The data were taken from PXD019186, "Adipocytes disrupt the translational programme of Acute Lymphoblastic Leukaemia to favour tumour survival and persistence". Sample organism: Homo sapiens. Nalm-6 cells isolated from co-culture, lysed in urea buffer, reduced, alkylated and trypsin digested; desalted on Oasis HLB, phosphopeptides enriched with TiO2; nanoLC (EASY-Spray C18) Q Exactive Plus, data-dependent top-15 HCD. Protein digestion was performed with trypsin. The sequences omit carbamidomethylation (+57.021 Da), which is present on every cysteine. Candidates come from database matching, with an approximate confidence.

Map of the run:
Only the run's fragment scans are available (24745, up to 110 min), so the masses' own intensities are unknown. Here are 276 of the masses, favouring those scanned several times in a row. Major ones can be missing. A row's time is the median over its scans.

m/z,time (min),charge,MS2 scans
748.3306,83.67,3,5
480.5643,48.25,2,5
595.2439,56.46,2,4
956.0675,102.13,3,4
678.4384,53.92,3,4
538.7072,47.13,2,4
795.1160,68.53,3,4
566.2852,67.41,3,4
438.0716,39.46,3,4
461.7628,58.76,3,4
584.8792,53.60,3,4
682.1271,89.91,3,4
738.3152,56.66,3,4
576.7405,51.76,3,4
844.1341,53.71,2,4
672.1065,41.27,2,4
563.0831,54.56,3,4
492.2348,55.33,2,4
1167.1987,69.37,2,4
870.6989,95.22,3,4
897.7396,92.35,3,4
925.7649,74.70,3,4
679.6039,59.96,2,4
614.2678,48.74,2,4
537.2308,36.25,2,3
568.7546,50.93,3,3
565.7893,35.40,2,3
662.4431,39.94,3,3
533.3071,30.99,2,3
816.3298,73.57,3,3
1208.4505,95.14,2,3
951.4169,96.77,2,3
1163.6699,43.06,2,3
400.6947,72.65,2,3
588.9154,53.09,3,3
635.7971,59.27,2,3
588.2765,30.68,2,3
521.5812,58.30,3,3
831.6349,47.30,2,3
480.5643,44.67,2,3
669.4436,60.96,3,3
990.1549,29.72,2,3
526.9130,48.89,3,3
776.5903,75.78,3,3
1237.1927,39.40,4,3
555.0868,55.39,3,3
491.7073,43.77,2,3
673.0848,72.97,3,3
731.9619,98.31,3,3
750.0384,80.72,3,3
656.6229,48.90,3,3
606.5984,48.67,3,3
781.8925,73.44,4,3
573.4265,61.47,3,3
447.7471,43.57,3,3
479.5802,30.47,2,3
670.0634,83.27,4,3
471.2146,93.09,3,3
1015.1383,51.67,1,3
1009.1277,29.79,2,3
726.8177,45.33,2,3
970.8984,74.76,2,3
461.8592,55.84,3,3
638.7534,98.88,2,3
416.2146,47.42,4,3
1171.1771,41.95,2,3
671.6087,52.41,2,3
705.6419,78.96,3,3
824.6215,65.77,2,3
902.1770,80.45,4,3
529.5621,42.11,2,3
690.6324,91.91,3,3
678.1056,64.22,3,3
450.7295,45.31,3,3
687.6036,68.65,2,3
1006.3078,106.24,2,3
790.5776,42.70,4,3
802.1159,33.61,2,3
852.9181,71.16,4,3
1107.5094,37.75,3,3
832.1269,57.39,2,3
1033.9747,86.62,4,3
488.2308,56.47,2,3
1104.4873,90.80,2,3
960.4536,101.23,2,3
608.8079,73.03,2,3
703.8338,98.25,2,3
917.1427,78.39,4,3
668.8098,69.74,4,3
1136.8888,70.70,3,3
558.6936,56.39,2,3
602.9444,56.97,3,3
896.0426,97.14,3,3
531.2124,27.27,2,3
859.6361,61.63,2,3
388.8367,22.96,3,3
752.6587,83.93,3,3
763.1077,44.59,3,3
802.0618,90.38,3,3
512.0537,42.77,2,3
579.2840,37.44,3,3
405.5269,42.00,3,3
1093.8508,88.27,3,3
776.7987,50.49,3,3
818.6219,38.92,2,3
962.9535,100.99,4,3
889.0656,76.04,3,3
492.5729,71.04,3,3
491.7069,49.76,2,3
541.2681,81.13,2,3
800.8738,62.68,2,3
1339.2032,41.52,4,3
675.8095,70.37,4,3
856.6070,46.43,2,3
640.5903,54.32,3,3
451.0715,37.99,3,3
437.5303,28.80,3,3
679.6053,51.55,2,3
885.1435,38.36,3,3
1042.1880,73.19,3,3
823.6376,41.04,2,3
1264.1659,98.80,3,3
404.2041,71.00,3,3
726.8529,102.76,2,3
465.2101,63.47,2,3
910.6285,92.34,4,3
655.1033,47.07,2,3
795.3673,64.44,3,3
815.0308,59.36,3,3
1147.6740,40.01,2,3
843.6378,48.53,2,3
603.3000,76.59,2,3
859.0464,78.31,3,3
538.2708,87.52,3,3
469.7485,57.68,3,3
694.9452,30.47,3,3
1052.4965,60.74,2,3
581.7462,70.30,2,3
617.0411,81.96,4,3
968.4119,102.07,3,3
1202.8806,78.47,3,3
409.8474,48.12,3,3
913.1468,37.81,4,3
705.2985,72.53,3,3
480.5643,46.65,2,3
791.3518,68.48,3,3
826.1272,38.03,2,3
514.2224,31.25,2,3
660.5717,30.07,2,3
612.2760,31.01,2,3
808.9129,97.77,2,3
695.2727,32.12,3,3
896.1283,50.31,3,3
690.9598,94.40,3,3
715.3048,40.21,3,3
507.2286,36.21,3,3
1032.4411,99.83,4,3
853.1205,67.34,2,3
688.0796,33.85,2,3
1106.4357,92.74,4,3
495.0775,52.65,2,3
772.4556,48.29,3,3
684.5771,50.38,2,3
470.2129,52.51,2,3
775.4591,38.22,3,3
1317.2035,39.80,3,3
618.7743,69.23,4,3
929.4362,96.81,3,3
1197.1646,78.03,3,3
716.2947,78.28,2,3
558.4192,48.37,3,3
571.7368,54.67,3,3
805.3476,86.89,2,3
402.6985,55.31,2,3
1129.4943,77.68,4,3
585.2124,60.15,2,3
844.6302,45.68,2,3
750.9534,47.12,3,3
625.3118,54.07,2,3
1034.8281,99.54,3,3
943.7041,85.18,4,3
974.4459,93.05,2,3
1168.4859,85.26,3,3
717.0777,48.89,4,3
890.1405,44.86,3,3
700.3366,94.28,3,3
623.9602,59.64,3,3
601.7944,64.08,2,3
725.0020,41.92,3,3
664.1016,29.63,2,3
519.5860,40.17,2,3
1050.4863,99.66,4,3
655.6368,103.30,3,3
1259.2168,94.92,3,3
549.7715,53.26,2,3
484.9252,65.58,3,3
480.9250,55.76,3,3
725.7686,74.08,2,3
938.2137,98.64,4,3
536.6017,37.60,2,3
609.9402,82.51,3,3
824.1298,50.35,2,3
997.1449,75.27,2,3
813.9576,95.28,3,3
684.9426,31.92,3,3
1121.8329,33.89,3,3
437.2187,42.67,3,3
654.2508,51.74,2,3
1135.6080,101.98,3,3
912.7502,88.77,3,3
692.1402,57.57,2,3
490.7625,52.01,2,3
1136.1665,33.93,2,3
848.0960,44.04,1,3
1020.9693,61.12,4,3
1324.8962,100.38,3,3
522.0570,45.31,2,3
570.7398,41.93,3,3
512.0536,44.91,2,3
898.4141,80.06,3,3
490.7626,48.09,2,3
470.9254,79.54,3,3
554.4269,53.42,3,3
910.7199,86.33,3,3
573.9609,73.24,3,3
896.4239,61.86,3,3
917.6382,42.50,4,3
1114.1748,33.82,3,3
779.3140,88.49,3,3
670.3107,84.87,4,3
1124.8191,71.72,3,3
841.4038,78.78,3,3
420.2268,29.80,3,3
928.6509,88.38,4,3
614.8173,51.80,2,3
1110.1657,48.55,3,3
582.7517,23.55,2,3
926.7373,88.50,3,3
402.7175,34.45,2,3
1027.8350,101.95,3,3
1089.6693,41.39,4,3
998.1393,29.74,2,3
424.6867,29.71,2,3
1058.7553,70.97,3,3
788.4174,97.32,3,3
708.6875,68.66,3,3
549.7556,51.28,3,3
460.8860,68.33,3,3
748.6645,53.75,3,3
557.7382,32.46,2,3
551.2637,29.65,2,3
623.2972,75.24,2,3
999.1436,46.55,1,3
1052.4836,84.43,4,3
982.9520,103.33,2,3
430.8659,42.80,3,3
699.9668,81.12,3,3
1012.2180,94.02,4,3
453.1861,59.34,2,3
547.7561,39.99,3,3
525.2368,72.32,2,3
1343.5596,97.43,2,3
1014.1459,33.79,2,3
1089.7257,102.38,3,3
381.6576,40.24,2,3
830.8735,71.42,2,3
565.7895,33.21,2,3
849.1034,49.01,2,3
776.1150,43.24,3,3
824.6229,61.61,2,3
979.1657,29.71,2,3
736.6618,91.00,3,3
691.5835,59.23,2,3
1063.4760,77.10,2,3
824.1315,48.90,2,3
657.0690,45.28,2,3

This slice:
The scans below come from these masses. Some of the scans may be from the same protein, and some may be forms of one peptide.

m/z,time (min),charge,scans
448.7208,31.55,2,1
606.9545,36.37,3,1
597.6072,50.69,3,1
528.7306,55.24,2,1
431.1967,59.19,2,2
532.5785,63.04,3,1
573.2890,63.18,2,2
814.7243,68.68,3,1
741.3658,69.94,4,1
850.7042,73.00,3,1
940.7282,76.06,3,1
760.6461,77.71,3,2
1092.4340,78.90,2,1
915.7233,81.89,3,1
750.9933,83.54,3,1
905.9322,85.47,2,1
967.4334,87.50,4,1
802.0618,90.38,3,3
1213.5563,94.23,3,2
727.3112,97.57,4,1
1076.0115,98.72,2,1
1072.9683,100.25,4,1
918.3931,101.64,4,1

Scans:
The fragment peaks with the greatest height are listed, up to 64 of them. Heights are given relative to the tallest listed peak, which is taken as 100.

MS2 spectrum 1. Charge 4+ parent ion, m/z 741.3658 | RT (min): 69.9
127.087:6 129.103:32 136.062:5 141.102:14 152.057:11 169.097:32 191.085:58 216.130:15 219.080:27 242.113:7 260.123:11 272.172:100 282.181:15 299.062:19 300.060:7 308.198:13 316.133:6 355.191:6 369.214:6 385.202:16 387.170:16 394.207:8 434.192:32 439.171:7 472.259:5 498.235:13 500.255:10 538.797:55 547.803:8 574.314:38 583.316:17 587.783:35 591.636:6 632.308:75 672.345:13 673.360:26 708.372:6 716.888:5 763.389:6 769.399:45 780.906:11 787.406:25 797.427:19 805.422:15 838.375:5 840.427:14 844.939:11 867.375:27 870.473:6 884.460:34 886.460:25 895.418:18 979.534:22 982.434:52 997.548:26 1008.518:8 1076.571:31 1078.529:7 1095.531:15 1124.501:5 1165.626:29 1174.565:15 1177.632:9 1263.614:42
ID: unidentified

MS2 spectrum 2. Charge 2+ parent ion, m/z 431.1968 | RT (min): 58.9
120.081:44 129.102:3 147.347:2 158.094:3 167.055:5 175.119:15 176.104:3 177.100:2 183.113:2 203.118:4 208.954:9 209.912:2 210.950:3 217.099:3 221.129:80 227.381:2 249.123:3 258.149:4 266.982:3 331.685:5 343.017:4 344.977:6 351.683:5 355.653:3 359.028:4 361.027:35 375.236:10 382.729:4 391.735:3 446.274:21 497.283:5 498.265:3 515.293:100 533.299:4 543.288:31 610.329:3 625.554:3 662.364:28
ID: TFS(ph)ATVR
Match confidence: 0.95
From: Calcium-regulated heat-stable protein 1 (CARHSP1, Q9Y2V2)
Peaks accounted for:
- 120.081: imm F
- 158.094: y1-NH3
- 175.119: y1
- 221.129: a2
- 249.123: b2
- 258.149: y5-H3PO4++
- 331.685: y6-H3PO4++
- 375.236: y3
- 446.274: y4
- 515.293: y5-H3PO4
- 662.364: y6-H3PO4

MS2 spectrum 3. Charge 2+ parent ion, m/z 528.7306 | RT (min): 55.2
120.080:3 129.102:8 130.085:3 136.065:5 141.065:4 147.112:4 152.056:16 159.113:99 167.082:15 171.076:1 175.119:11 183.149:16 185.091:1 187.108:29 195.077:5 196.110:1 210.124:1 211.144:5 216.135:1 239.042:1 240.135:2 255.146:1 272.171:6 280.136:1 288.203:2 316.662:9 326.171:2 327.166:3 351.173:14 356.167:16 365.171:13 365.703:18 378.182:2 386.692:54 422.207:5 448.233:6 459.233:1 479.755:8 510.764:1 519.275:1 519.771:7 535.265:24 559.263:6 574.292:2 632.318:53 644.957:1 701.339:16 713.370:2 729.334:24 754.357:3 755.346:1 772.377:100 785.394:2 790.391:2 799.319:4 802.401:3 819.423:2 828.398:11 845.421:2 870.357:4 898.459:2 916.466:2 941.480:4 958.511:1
ID: SVAS(ph)PSCLR
Match confidence: 0.99
From: Transcription regulator protein BACH2 (BACH2, Q9BYV9)
Peaks accounted for:
- 159.113: a2
- 167.082: PS-H2O internal
- 175.119: y1
- 185.091: PS internal
- 187.108: b2
- 239.042: AS(ph) internal
- 240.135: b3-H2O
- 288.203: y2
- 316.662: y5++
- 327.166: b4-H3PO4
- 351.173: y6-H3PO4++
- 386.692: y7-H3PO4++
- 448.233: y3
- 535.265: y4
- 632.318: y5
- 701.339: y6-H3PO4
- 772.377: y7-H3PO4
- 799.319: y6
- 870.357: y7

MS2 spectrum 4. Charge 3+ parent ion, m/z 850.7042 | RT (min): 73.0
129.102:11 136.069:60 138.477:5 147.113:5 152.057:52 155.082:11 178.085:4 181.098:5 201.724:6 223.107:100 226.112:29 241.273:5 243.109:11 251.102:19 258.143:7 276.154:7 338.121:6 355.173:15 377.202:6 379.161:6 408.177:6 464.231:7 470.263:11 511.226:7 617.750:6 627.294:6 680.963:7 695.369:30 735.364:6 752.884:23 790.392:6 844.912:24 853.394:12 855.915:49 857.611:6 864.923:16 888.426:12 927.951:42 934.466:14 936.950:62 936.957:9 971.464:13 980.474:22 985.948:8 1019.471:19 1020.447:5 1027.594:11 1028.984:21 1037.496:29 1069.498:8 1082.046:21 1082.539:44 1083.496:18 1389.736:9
ID: SYQNSPSS(ph)DDGIRPLPEYSTEK
Match confidence: 0.85
Also possible: SYQNSPS(ph)SDDGIRPLPEYSTEK (0.10)
From: Mediator of RNA polymerase II transcription subunit 1 (MED1, Q15648)
Peaks accounted for (first sequence):
- 129.102: y1-H2O
- 147.113: y1
- 223.107: a2
- 243.109: QN internal
- 251.102: b2
- 258.143: y2-H2O
- 276.154: y2
- 377.202: y3
- 379.161: b3
- 464.231: y4
- 627.294: y5
- 695.369: y12++
- 752.884: y13++
- 844.912: y15-H3PO4++
- 853.394: y7
- 888.426: y16-H3PO4++
- 936.950: y17-H3PO4++
- 980.474: y18-H3PO4++
- 985.948: y17++
- 1020.447: y18-H2O++
- 1037.496: y19-H3PO4++
- 1389.736: y12

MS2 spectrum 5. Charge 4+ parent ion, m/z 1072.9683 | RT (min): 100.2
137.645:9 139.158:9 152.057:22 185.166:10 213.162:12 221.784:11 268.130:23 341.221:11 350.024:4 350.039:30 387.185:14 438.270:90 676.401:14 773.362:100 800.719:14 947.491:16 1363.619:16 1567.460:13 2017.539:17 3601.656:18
ID: VLPS(ph)ISLS(ph)PGPQPPKS(ph)PGPHSEEEDEAEPSTVPGT(ph)PPPK
Match confidence: 0.05
Also possible: VLPSIS(ph)LS(ph)PGPQPPKS(ph)PGPHSEEEDEAEPSTVPGT(ph)PPPK (0.05); VLPSISLS(ph)PGPQPPKS(ph)PGPHS(ph)EEEDEAEPSTVPGT(ph)PPPK (0.05); VLPSISLS(ph)PGPQPPKS(ph)PGPHSEEEDEAEPS(ph)TVPGT(ph)PPPK (0.05)
From: Cell cycle checkpoint control protein RAD9A (RAD9A, Q99638), if the peptide is right
Peaks accounted for (first sequence):
- 185.166: a2
- 213.162: b2
- 341.221: y3
- 387.185: y7++
- 438.270: y4
- 773.362: y7
- 3601.656: y34-H3PO4

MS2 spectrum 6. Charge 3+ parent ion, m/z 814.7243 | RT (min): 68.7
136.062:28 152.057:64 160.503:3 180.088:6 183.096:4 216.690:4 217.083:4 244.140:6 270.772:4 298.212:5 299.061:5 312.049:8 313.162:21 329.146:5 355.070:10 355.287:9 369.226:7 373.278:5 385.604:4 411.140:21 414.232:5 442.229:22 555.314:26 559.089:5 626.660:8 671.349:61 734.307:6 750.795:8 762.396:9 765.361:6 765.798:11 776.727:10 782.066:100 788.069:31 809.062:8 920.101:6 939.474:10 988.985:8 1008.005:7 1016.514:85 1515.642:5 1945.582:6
ID: SRS(ph)PGPPQVDGTPTMSLERPPR
Match confidence: 0.60
From: Phosphoinositide 3-kinase adapter protein 1 (PIK3AP1, Q6ZUJ8), if the peptide is right
Peaks accounted for:
- 244.140: b2
- 313.162: b3-H3PO4
- 369.226: y3
- 411.140: b3
- 671.349: y12++
- 782.066: p-H3PO4+++
- 939.474: y17++
- 1008.005: y19-NH3++
- 1016.514: y19++

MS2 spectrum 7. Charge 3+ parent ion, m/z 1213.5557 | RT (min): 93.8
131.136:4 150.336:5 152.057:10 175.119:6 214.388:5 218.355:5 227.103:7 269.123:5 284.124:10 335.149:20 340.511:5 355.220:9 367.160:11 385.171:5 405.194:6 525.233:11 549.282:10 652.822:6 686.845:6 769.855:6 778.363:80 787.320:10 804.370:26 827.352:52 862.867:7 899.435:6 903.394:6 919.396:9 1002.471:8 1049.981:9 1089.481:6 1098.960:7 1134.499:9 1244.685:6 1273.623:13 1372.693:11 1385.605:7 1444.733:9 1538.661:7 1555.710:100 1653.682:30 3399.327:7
ID: LASPSGSTSSGLEVVAPEGTSAPGGGPGTLDDS(ph)ATICR
Match confidence: 0.85
From: Transcription intermediary factor 1-beta (TRIM28, Q13263)
Peaks accounted for:
- 175.119: y1
- 227.103: PE internal
- 269.123: PGGG internal
- 284.124: PEG internal
- 335.149: y2
- 385.171: PEGT internal
- 549.282: y4
- 778.363: y16-H3PO4++
- 787.320: y6
- 804.370: y7-H3PO4
- 827.352: y16++
- 862.867: y17++
- 919.396: y8-H3PO4
- 1089.481: y22-H2O++
- 1273.623: b14
- 1372.693: b15
- 1538.661: y15-H2O
- 1555.710: y16-H3PO4
- 1653.682: y16

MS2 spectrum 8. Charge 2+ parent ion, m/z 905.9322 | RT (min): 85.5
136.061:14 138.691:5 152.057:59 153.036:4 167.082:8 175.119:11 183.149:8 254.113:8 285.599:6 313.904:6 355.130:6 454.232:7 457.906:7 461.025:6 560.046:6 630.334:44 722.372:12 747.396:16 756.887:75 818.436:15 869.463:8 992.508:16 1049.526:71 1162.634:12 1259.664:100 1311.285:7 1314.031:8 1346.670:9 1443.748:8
ID: SLS(ph)PSPLGSSAASTALER
Match confidence: 0.90
From: F-BAR domain only protein 1 (FCHO1, O14526)
Peaks accounted for:
- 175.119: y1
- 454.232: b5-H3PO4
- 630.334: y13++
- 722.372: y15++
- 747.396: y7
- 756.887: y16-H3PO4++
- 818.436: y8
- 992.508: y10
- 1049.526: y11
- 1259.664: y13
- 1346.670: y14
- 1443.748: y15

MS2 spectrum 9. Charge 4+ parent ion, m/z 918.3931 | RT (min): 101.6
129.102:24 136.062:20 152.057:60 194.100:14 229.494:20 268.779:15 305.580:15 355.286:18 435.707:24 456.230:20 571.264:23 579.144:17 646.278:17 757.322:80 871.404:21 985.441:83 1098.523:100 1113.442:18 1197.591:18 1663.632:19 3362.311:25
ID: GKDETDS(ph)PTVHLGLDSDSES(ph)ELVIDLGEDHSGR isolated at M+1
Match confidence: 0.20
Also possible: GKDETDS(ph)PTVHLGLDSDS(ph)ESELVIDLGEDHSGR isolated at M+1 (0.20); GKDETDS(ph)PTVHLGLDS(ph)DSESELVIDLGEDHSGR isolated at M+1 (0.20); GKDETDS(ph)PT(ph)VHLGLDSDSESELVIDLGEDHSGR isolated at M+1 (0.05)
From: MYND-type zinc finger-containing chromatin reader ZMYND8 (ZMYND8, Q9ULU4), if the peptide is right
Peaks accounted for (first sequence):
- 435.707: y8++
- 456.230: y4
- 571.264: y5
- 646.278: b6
- 757.322: y7
- 985.441: y9
- 1098.523: y10
- 1197.591: y11

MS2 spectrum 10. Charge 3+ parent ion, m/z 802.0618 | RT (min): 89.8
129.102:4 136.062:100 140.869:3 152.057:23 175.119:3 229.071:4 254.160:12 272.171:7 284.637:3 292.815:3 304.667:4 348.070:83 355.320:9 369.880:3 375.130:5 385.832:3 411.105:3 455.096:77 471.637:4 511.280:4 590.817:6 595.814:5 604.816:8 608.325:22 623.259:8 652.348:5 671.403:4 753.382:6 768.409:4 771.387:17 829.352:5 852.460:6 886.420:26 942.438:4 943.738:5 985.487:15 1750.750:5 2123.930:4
ID: PRPTEATVS(ph)LSSLVDYPHQAR
Match confidence: 0.45
Also possible: PRPTEATVSLS(ph)SLVDYPHQAR (0.30); PRPTEATVSLSS(ph)LVDYPHQAR (0.25)
From: Rho GTPase-activating protein 45 (ARHGAP45, Q92619)
Peaks accounted for (first sequence):
- 175.119: y1
- 254.160: b2
- 304.667: y5++
- 511.280: y4
- 604.816: b12-H3PO4++
- 608.325: y5
- 652.348: b6
- 753.382: b7
- 768.409: b15-H3PO4++
- 771.387: y6
- 852.460: b8
- 886.420: y7
- 985.487: y8

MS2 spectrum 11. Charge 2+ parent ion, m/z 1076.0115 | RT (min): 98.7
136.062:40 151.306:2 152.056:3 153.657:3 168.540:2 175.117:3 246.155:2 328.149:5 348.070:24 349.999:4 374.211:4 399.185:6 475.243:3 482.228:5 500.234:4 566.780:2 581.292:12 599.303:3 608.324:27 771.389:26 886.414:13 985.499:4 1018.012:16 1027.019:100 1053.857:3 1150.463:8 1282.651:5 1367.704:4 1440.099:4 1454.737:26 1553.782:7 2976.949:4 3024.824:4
ID: PTEATVSLS(ph)SLVDYPHQAR
Match confidence: 0.50
Also possible: PTEATVSLSS(ph)LVDYPHQAR (0.40); PTEATVS(ph)LSSLVDYPHQAR (0.05)
From: Rho GTPase-activating protein 45 (ARHGAP45, Q92619)
Peaks accounted for (first sequence):
- 175.117: y1
- 246.155: y2
- 328.149: b3
- 374.211: y3
- 399.185: b4
- 482.228: b5-H2O
- 500.234: b5
- 581.292: b6-H2O
- 599.303: b6
- 608.324: y5
- 771.389: y6
- 886.414: y7
- 1027.019: p-H3PO4++
- 1282.651: b13-H3PO4
- 1367.704: y12-H3PO4
- 1454.737: y13-H3PO4

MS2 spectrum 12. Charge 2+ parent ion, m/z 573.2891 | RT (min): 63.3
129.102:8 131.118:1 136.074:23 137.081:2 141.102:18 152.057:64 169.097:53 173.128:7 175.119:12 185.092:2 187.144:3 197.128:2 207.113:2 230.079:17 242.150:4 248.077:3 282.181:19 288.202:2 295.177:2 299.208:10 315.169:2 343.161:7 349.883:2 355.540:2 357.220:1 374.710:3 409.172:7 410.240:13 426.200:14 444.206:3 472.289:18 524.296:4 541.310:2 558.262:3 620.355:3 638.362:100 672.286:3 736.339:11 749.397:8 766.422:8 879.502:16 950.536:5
ID: PALQPS(ph)PSIR
Match confidence: 0.98
From: TBC1 domain family member 10A (TBC1D10A, Q9BXI6)
Peaks accounted for:
- 141.102: a2
- 169.097: b2
- 175.119: y1
- 185.092: PS internal
- 242.150: LQ internal
- 282.181: b3
- 288.202: y2
- 410.240: b4
- 472.289: y4
- 524.296: p-H3PO4++
- 541.310: y5-H3PO4
- 638.362: y6-H3PO4
- 736.339: y6
- 766.422: y7-H3PO4
- 879.502: y8-H3PO4
- 950.536: y9-H3PO4

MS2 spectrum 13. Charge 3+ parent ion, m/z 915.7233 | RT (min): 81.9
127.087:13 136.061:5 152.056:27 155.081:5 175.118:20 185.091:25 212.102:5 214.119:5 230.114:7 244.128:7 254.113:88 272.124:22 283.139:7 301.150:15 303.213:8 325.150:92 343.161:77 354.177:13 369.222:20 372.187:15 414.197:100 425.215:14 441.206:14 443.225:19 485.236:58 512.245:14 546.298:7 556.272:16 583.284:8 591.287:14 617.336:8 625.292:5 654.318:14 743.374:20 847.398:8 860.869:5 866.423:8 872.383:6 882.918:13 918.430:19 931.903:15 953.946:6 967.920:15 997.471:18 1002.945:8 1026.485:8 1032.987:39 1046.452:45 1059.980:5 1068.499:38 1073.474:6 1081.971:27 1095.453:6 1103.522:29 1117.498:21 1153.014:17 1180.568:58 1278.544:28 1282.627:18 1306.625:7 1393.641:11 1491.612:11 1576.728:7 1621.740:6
ID: (ac)-AASAAAASAAAASAASGS(ph)PGPGEGS(ph)AGGEKR
Match confidence: 0.80
Also possible: (ac)-AASAAAASAAAASAAS(ph)GSPGPGEGS(ph)AGGEKR (0.15)
From: Transcription intermediary factor 1-beta (TRIM28, Q13263)
Peaks accounted for (first sequence):
- 127.087: PG-CO internal
- 155.081: PG internal
- 175.118: y1
- 185.091: b2
- 212.102: GPG internal
- 214.119: AAA internal
- 230.114: ASA internal
- 244.128: a3
- 254.113: b3-H2O
- 272.124: b3
- 301.150: ASAA internal
- 303.213: y2
- 325.150: b4-H2O
- 343.161: b4
- 372.187: GGEK internal
- 414.197: b5
- 485.236: b6
- 546.298: y5
- 556.272: b7
- 617.336: y6
- 625.292: b8-H2O
- 743.374: y8-H3PO4
- 860.869: y19-H3PO4++
- 931.903: y21-H3PO4++
- 1002.945: y23-H3PO4++
- 1026.485: y11-H3PO4
- 1046.452: y24-H3PO4++
- 1081.971: y25-H3PO4++
- 1095.453: y24++
- 1117.498: y26-H3PO4++
- 1153.014: y27-H3PO4++
- 1180.568: y13-H3PO4
- 1278.544: y13
- 1491.612: y16-H3PO4

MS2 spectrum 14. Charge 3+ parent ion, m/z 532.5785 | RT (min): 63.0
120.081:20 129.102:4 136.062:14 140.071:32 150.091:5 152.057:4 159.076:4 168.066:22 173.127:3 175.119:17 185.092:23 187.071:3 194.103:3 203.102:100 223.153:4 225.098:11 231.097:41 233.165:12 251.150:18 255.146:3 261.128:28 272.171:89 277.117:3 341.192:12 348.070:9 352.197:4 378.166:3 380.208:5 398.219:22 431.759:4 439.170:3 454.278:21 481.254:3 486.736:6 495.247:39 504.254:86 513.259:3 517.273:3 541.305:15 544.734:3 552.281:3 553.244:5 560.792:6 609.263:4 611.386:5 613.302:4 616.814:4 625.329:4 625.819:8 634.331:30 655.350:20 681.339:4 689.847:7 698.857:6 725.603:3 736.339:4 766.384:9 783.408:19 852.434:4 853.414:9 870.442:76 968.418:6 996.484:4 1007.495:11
ID: TEFLHSQNSLS(ph)PR
Match confidence: 0.99
From: Signal-induced proliferation-associated protein 1 (SIPA1, Q96FS4)
Peaks accounted for:
- 120.081: imm F
- 175.119: y1
- 203.102: a2
- 223.153: LH-CO internal
- 225.098: HS internal
- 231.097: b2
- 251.150: LH internal
- 255.146: y2-NH3
- 272.171: y2
- 277.117: EF internal
- 341.192: y3-H3PO4
- 378.166: b3
- 398.219: FLH internal
- 439.170: y3
- 454.278: y4-H3PO4
- 504.254: y9-H3PO4++
- 541.305: y5-H3PO4
- 544.734: y9-NH3++
- 553.244: y9++
- 560.792: y10-H3PO4++
- 634.331: y11-H3PO4++
- 655.350: y6-H3PO4
- 698.857: y12-H3PO4++
- 783.408: y7-H3PO4
- 870.442: y8-H3PO4
- 968.418: y8
- 1007.495: y9-H3PO4

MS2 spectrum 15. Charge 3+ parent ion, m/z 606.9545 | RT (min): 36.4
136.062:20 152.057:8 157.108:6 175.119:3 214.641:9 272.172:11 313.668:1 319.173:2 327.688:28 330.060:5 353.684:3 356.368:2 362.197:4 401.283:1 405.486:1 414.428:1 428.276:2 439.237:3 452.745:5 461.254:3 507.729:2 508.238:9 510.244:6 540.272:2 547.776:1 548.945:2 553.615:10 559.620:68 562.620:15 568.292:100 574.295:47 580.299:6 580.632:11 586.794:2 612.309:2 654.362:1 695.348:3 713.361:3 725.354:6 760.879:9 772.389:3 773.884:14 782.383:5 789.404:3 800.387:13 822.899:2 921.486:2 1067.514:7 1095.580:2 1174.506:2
ID: RPAEATSSPTS(ph)PERPR
Match confidence: 0.95
From: Multiple myeloma tumor-associated protein 2 (MMTAG2, Q9BU76)
Peaks accounted for:
- 157.108: y1-H2O
- 175.119: y1
- 214.641: y3++
- 272.172: y2
- 313.668: b6++
- 319.173: y5-NH3++
- 327.688: y5++
- 362.197: y6-H3PO4++
- 428.276: y3
- 461.254: y8-H3PO4++
- 510.244: y8++
- 574.295: p-H3PO4+++
- 654.362: y5
- 695.348: b7-H2O
- 713.361: b7
- 725.354: b14-H3PO4++
- 773.884: b15-H3PO4++
- 782.383: b8-H2O
- 800.387: b8
- 921.486: y8-H3PO4
- 1067.514: b11-H3PO4

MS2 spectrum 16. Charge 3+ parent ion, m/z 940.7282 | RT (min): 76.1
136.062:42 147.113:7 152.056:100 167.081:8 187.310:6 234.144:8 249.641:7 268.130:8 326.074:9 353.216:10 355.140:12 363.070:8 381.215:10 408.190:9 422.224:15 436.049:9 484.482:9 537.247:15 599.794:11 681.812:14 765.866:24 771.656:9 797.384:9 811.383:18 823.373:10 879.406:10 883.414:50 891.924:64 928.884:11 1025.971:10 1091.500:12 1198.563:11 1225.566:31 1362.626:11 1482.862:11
ID: SAS(ph)PTIEAQGTS(ph)PAHDNIAFQDSTSK
Match confidence: 0.50
Also possible: S(ph)ASPTIEAQGTS(ph)PAHDNIAFQDSTSK (0.20); SAS(ph)PTIEAQGT(ph)SPAHDNIAFQDSTSK (0.10)
From: Inositol 1,4,5-triphosphate receptor associated 2 (IRAG2, Q12912), if the peptide is right
Peaks accounted for (first sequence):
- 147.113: y1
- 234.144: y2
- 326.074: b3
- 422.224: y4
- 537.247: y5
- 681.812: y12++
- 765.866: y14++
- 879.406: y17-H3PO4++
- 883.414: y8
- 1225.566: y11
- 1362.626: y12

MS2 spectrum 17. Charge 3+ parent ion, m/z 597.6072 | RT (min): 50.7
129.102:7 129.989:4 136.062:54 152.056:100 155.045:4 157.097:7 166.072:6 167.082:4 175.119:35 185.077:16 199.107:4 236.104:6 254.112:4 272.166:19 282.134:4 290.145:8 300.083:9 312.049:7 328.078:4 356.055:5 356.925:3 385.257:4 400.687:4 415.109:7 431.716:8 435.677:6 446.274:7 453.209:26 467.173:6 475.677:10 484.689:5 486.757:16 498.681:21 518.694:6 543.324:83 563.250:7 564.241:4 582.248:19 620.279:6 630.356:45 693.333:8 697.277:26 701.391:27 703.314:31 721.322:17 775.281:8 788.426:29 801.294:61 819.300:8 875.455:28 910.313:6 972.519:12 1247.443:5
ID: RYSS(ph)SGTPSSASPALSR
Match confidence: 0.35
Also possible: RYSSS(ph)GTPSSASPALSR (0.35); RYS(ph)SSGTPSSASPALSR (0.30)
From: Nuclear factor of activated T-cells, cytoplasmic 4 (NFATC4, Q14934)
Peaks accounted for (first sequence):
- 175.119: y1
- 199.107: TP internal
- 272.166: y5++
- 282.134: b5-H3PO4++
- 446.274: y4
- 453.209: b9-H3PO4++
- 486.757: y10++
- 543.324: y5
- 563.250: b5-H3PO4
- 620.279: b6-H3PO4
- 630.356: y6
- 701.391: y7
- 721.322: b7-H3PO4
- 788.426: y8
- 801.294: b7-H2O
- 819.300: b7
- 875.455: y9
- 972.519: y10

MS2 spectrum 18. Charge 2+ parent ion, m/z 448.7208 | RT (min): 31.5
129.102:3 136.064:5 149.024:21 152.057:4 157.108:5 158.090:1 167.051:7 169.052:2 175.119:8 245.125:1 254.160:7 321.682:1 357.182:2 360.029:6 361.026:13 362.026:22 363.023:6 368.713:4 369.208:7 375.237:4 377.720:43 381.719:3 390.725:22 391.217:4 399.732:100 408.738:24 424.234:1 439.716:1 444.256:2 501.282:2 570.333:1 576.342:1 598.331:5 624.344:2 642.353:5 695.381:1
ID: RPTS(ph)LSR
Match confidence: 0.80
Also possible: RPT(ph)SLSR (0.20)
From: Rho GTPase-activating protein 45 (ARHGAP45, Q92619)
Peaks accounted for (first sequence):
- 157.108: y1-H2O
- 158.090: y1-NH3
- 175.119: y1
- 245.125: y2-NH3
- 254.160: b2
- 321.682: y6-H3PO4++
- 375.237: y3
- 399.732: p-H3PO4++
- 424.234: b4-H3PO4
- 439.716: p-H2O++
- 444.256: y4-H3PO4
- 624.344: b6-H3PO4
- 642.353: y6-H3PO4

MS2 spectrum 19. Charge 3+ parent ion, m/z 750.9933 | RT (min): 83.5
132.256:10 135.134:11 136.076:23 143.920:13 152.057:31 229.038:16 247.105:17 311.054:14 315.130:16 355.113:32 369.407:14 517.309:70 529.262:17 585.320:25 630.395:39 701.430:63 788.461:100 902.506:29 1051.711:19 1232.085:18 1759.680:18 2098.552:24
ID: TGSS(ph)PNSVSSS(ph)PTNSAITQLR
Match confidence: 0.50
Also possible: TGS(ph)SPNSVSSS(ph)PTNSAITQLR (0.10); TGSSPNS(ph)VSSS(ph)PTNSAITQLR (0.05); T(ph)GSSPNSVSSS(ph)PTNSAITQLR (0.05)
From: Zinc finger E-box-binding homeobox 2 (ZEB2, O60315), if the peptide is right
Peaks accounted for (first sequence):
- 315.130: b4-H3PO4
- 517.309: y4
- 585.320: y11-H3PO4++
- 630.395: y5
- 701.430: y6
- 788.461: y7
- 902.506: y8

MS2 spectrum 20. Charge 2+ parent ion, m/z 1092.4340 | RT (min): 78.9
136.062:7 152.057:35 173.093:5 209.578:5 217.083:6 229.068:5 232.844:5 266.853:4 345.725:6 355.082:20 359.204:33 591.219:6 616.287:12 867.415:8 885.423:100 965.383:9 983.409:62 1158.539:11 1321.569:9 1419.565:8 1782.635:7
ID: TASDTDSSYCIPTAGMS(ph)PSR
Match confidence: 0.90
From: GRB2-associated-binding protein 1 (GAB1, Q13480)
Peaks accounted for:
- 173.093: b2
- 217.083: DT internal
- 359.204: y3
- 591.219: b6
- 616.287: y6-H3PO4
- 885.423: y9-H3PO4
- 965.383: y9-H2O
- 983.409: y9
- 1158.539: y11-H3PO4
- 1419.565: y12

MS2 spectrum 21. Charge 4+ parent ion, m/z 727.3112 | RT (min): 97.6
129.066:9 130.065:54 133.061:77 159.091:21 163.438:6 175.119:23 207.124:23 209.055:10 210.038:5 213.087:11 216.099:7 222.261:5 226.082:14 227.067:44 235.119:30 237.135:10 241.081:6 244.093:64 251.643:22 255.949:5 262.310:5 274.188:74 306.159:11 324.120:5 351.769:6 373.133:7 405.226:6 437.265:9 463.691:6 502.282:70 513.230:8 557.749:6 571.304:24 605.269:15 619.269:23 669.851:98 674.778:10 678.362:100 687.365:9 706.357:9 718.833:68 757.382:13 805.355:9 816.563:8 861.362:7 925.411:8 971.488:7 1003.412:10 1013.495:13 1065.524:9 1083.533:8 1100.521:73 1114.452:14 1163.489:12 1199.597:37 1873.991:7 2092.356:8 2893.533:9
ID: DQEPDVHYDFEPHVSANAWS(ph)PVMR
Match confidence: 0.90
From: Rho GTPase-activating protein 45 (ARHGAP45, Q92619)
Peaks accounted for:
- 159.091: imm W
- 175.119: y1
- 216.099: a2
- 226.082: b2-H2O
- 227.067: b2-NH3
- 244.093: b2
- 251.643: y4++
- 306.159: y2
- 373.133: b3
- 405.226: y3
- 502.282: y4
- 571.304: y5-H3PO4
- 757.382: y6-H3PO4
- 1013.495: y9-H3PO4
- 1100.521: y10-H3PO4
- 1199.597: y11-H3PO4

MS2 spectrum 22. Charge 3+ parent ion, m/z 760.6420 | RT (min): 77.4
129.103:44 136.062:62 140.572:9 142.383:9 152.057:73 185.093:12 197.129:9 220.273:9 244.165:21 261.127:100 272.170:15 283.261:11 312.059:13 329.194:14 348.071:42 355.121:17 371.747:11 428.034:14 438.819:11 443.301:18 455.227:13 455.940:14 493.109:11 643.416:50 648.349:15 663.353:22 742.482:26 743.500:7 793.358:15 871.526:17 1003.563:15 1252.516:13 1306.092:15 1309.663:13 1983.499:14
ID: SGS(ph)PSDNS(ph)GAEEMEVSLAKPK
Match confidence: 0.35
Also possible: SGS(ph)PS(ph)DNSGAEEMEVSLAKPK (0.30); S(ph)GSPSDNS(ph)GAEEMEVSLAKPK (0.10); S(ph)GSPS(ph)DNSGAEEMEVSLAKPK (0.05)
From: RAC-alpha serine/threonine-protein kinase (AKT1, P31749), if the peptide is right
Peaks accounted for (first sequence):
- 129.103: y1-H2O
- 244.165: y2
- 312.059: b3
- 371.747: y7++
- 443.301: y4
- 643.416: y6
- 742.482: y7
- 871.526: y8

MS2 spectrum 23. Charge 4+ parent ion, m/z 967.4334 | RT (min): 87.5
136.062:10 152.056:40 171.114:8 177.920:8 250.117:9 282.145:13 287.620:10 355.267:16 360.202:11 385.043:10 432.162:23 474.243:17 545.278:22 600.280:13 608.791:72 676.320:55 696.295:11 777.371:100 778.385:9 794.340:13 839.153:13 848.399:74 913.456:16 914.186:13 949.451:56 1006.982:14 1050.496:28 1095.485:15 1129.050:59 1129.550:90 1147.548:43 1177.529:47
ID: (pyro)-QHS(ph)NPGHAGPFPVVSVHNTTINPTS(ph)PTTATMANANR
Match confidence: 0.70
Also possible: (pyro)-QHSNPGHAGPFPVVS(ph)VHNTTINPTS(ph)PTTATMANANR (0.05)
From: E3 ubiquitin-protein ligase TRIM33 (TRIM33, Q9UPN9), if the peptide is right
Peaks accounted for (first sequence):
- 360.202: y3
- 432.162: b4-H3PO4
- 474.243: y4
- 545.278: y5
- 608.791: y12-H3PO4++
- 676.320: y6
- 777.371: y7
- 794.340: b8-H3PO4
- 848.399: y8
- 949.451: y9
- 1050.496: y10
- 1095.485: b11-H3PO4
- 1129.050: b22-H3PO4++
- 1129.550: y11-H2O
- 1147.548: y11

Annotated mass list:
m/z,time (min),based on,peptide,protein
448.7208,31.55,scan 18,RPTS(ph)LSR (site uncertain),ARHGAP45
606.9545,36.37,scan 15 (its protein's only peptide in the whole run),RPAEATSSPTS(ph)PERPR,MMTAG2 (rests on one peptide)
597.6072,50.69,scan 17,RYSS(ph)SGTPSSASPALSR (site uncertain),NFATC4
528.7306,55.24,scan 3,SVAS(ph)PSCLR,BACH2
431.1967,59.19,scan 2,TFS(ph)ATVR,CARHSP1
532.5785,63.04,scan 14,TEFLHSQNSLS(ph)PR,SIPA1
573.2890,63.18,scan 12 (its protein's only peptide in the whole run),PALQPS(ph)PSIR,TBC1D10A (rests on one peptide)
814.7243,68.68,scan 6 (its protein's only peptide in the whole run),SRS(ph)PGPPQVDGTPTMSLERPPR (uncertain),"PIK3AP1, if the peptide is right (rests on one peptide)"
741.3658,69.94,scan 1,unknown,-
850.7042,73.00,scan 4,SYQNSPSS(ph)DDGIRPLPEYSTEK (site uncertain),MED1
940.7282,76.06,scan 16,SAS(ph)PTIEAQGTS(ph)PAHDNIAFQDSTSK (uncertain),"IRAG2, if the peptide is right"
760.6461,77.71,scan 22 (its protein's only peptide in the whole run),SGS(ph)PSDNS(ph)GAEEMEVSLAKPK (only a guess),"AKT1, if the peptide is right (rests on one peptide)"
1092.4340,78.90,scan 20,TASDTDSSYCIPTAGMS(ph)PSR,GAB1
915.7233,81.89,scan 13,(ac)-AASAAAASAAAASAASGS(ph)PGPGEGS(ph)AGGEKR (site uncertain),TRIM28
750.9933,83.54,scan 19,TGSS(ph)PNSVSSS(ph)PTNSAITQLR (only a guess),"ZEB2, if the peptide is right"
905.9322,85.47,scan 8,SLS(ph)PSPLGSSAASTALER,FCHO1
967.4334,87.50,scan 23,(pyro)-QHS(ph)NPGHAGPFPVVSVHNTTINPTS(ph)PTTATMANANR (uncertain),"TRIM33, if the peptide is right"
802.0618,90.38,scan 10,PRPTEATVS(ph)LSSLVDYPHQAR (site uncertain),ARHGAP45
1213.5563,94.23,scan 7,LASPSGSTSSGLEVVAPEGTSAPGGGPGTLDDS(ph)ATICR,TRIM28
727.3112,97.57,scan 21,DQEPDVHYDFEPHVSANAWS(ph)PVMR,ARHGAP45
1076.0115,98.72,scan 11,PTEATVSLS(ph)SLVDYPHQAR (site uncertain),ARHGAP45
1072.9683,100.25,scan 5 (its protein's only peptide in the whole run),VLPS(ph)ISLS(ph)PGPQPPKS(ph)PGPHSEEEDEAEPSTVPGT(ph)PPPK (only a guess),"RAD9A, if the peptide is right (rests on one peptide)"
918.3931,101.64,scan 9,GKDETDS(ph)PTVHLGLDSDSES(ph)ELVIDLGEDHSGR isolated at M+1 (only a guess),"ZMYND8, if the peptide is right"

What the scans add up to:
- Scans 7 and 13: 2 peptides of Transcription intermediary factor 1-beta (TRIM28, Q13263). These scans cover residues 2-32 and 592-629 of its 835 residues.
- Scans 10, 11, 18 and 21: 4 peptides of Rho GTPase-activating protein 45 (ARHGAP45, Q92619). These scans cover residues 64-70, 550-573 and 941-961 of its 1136 residues.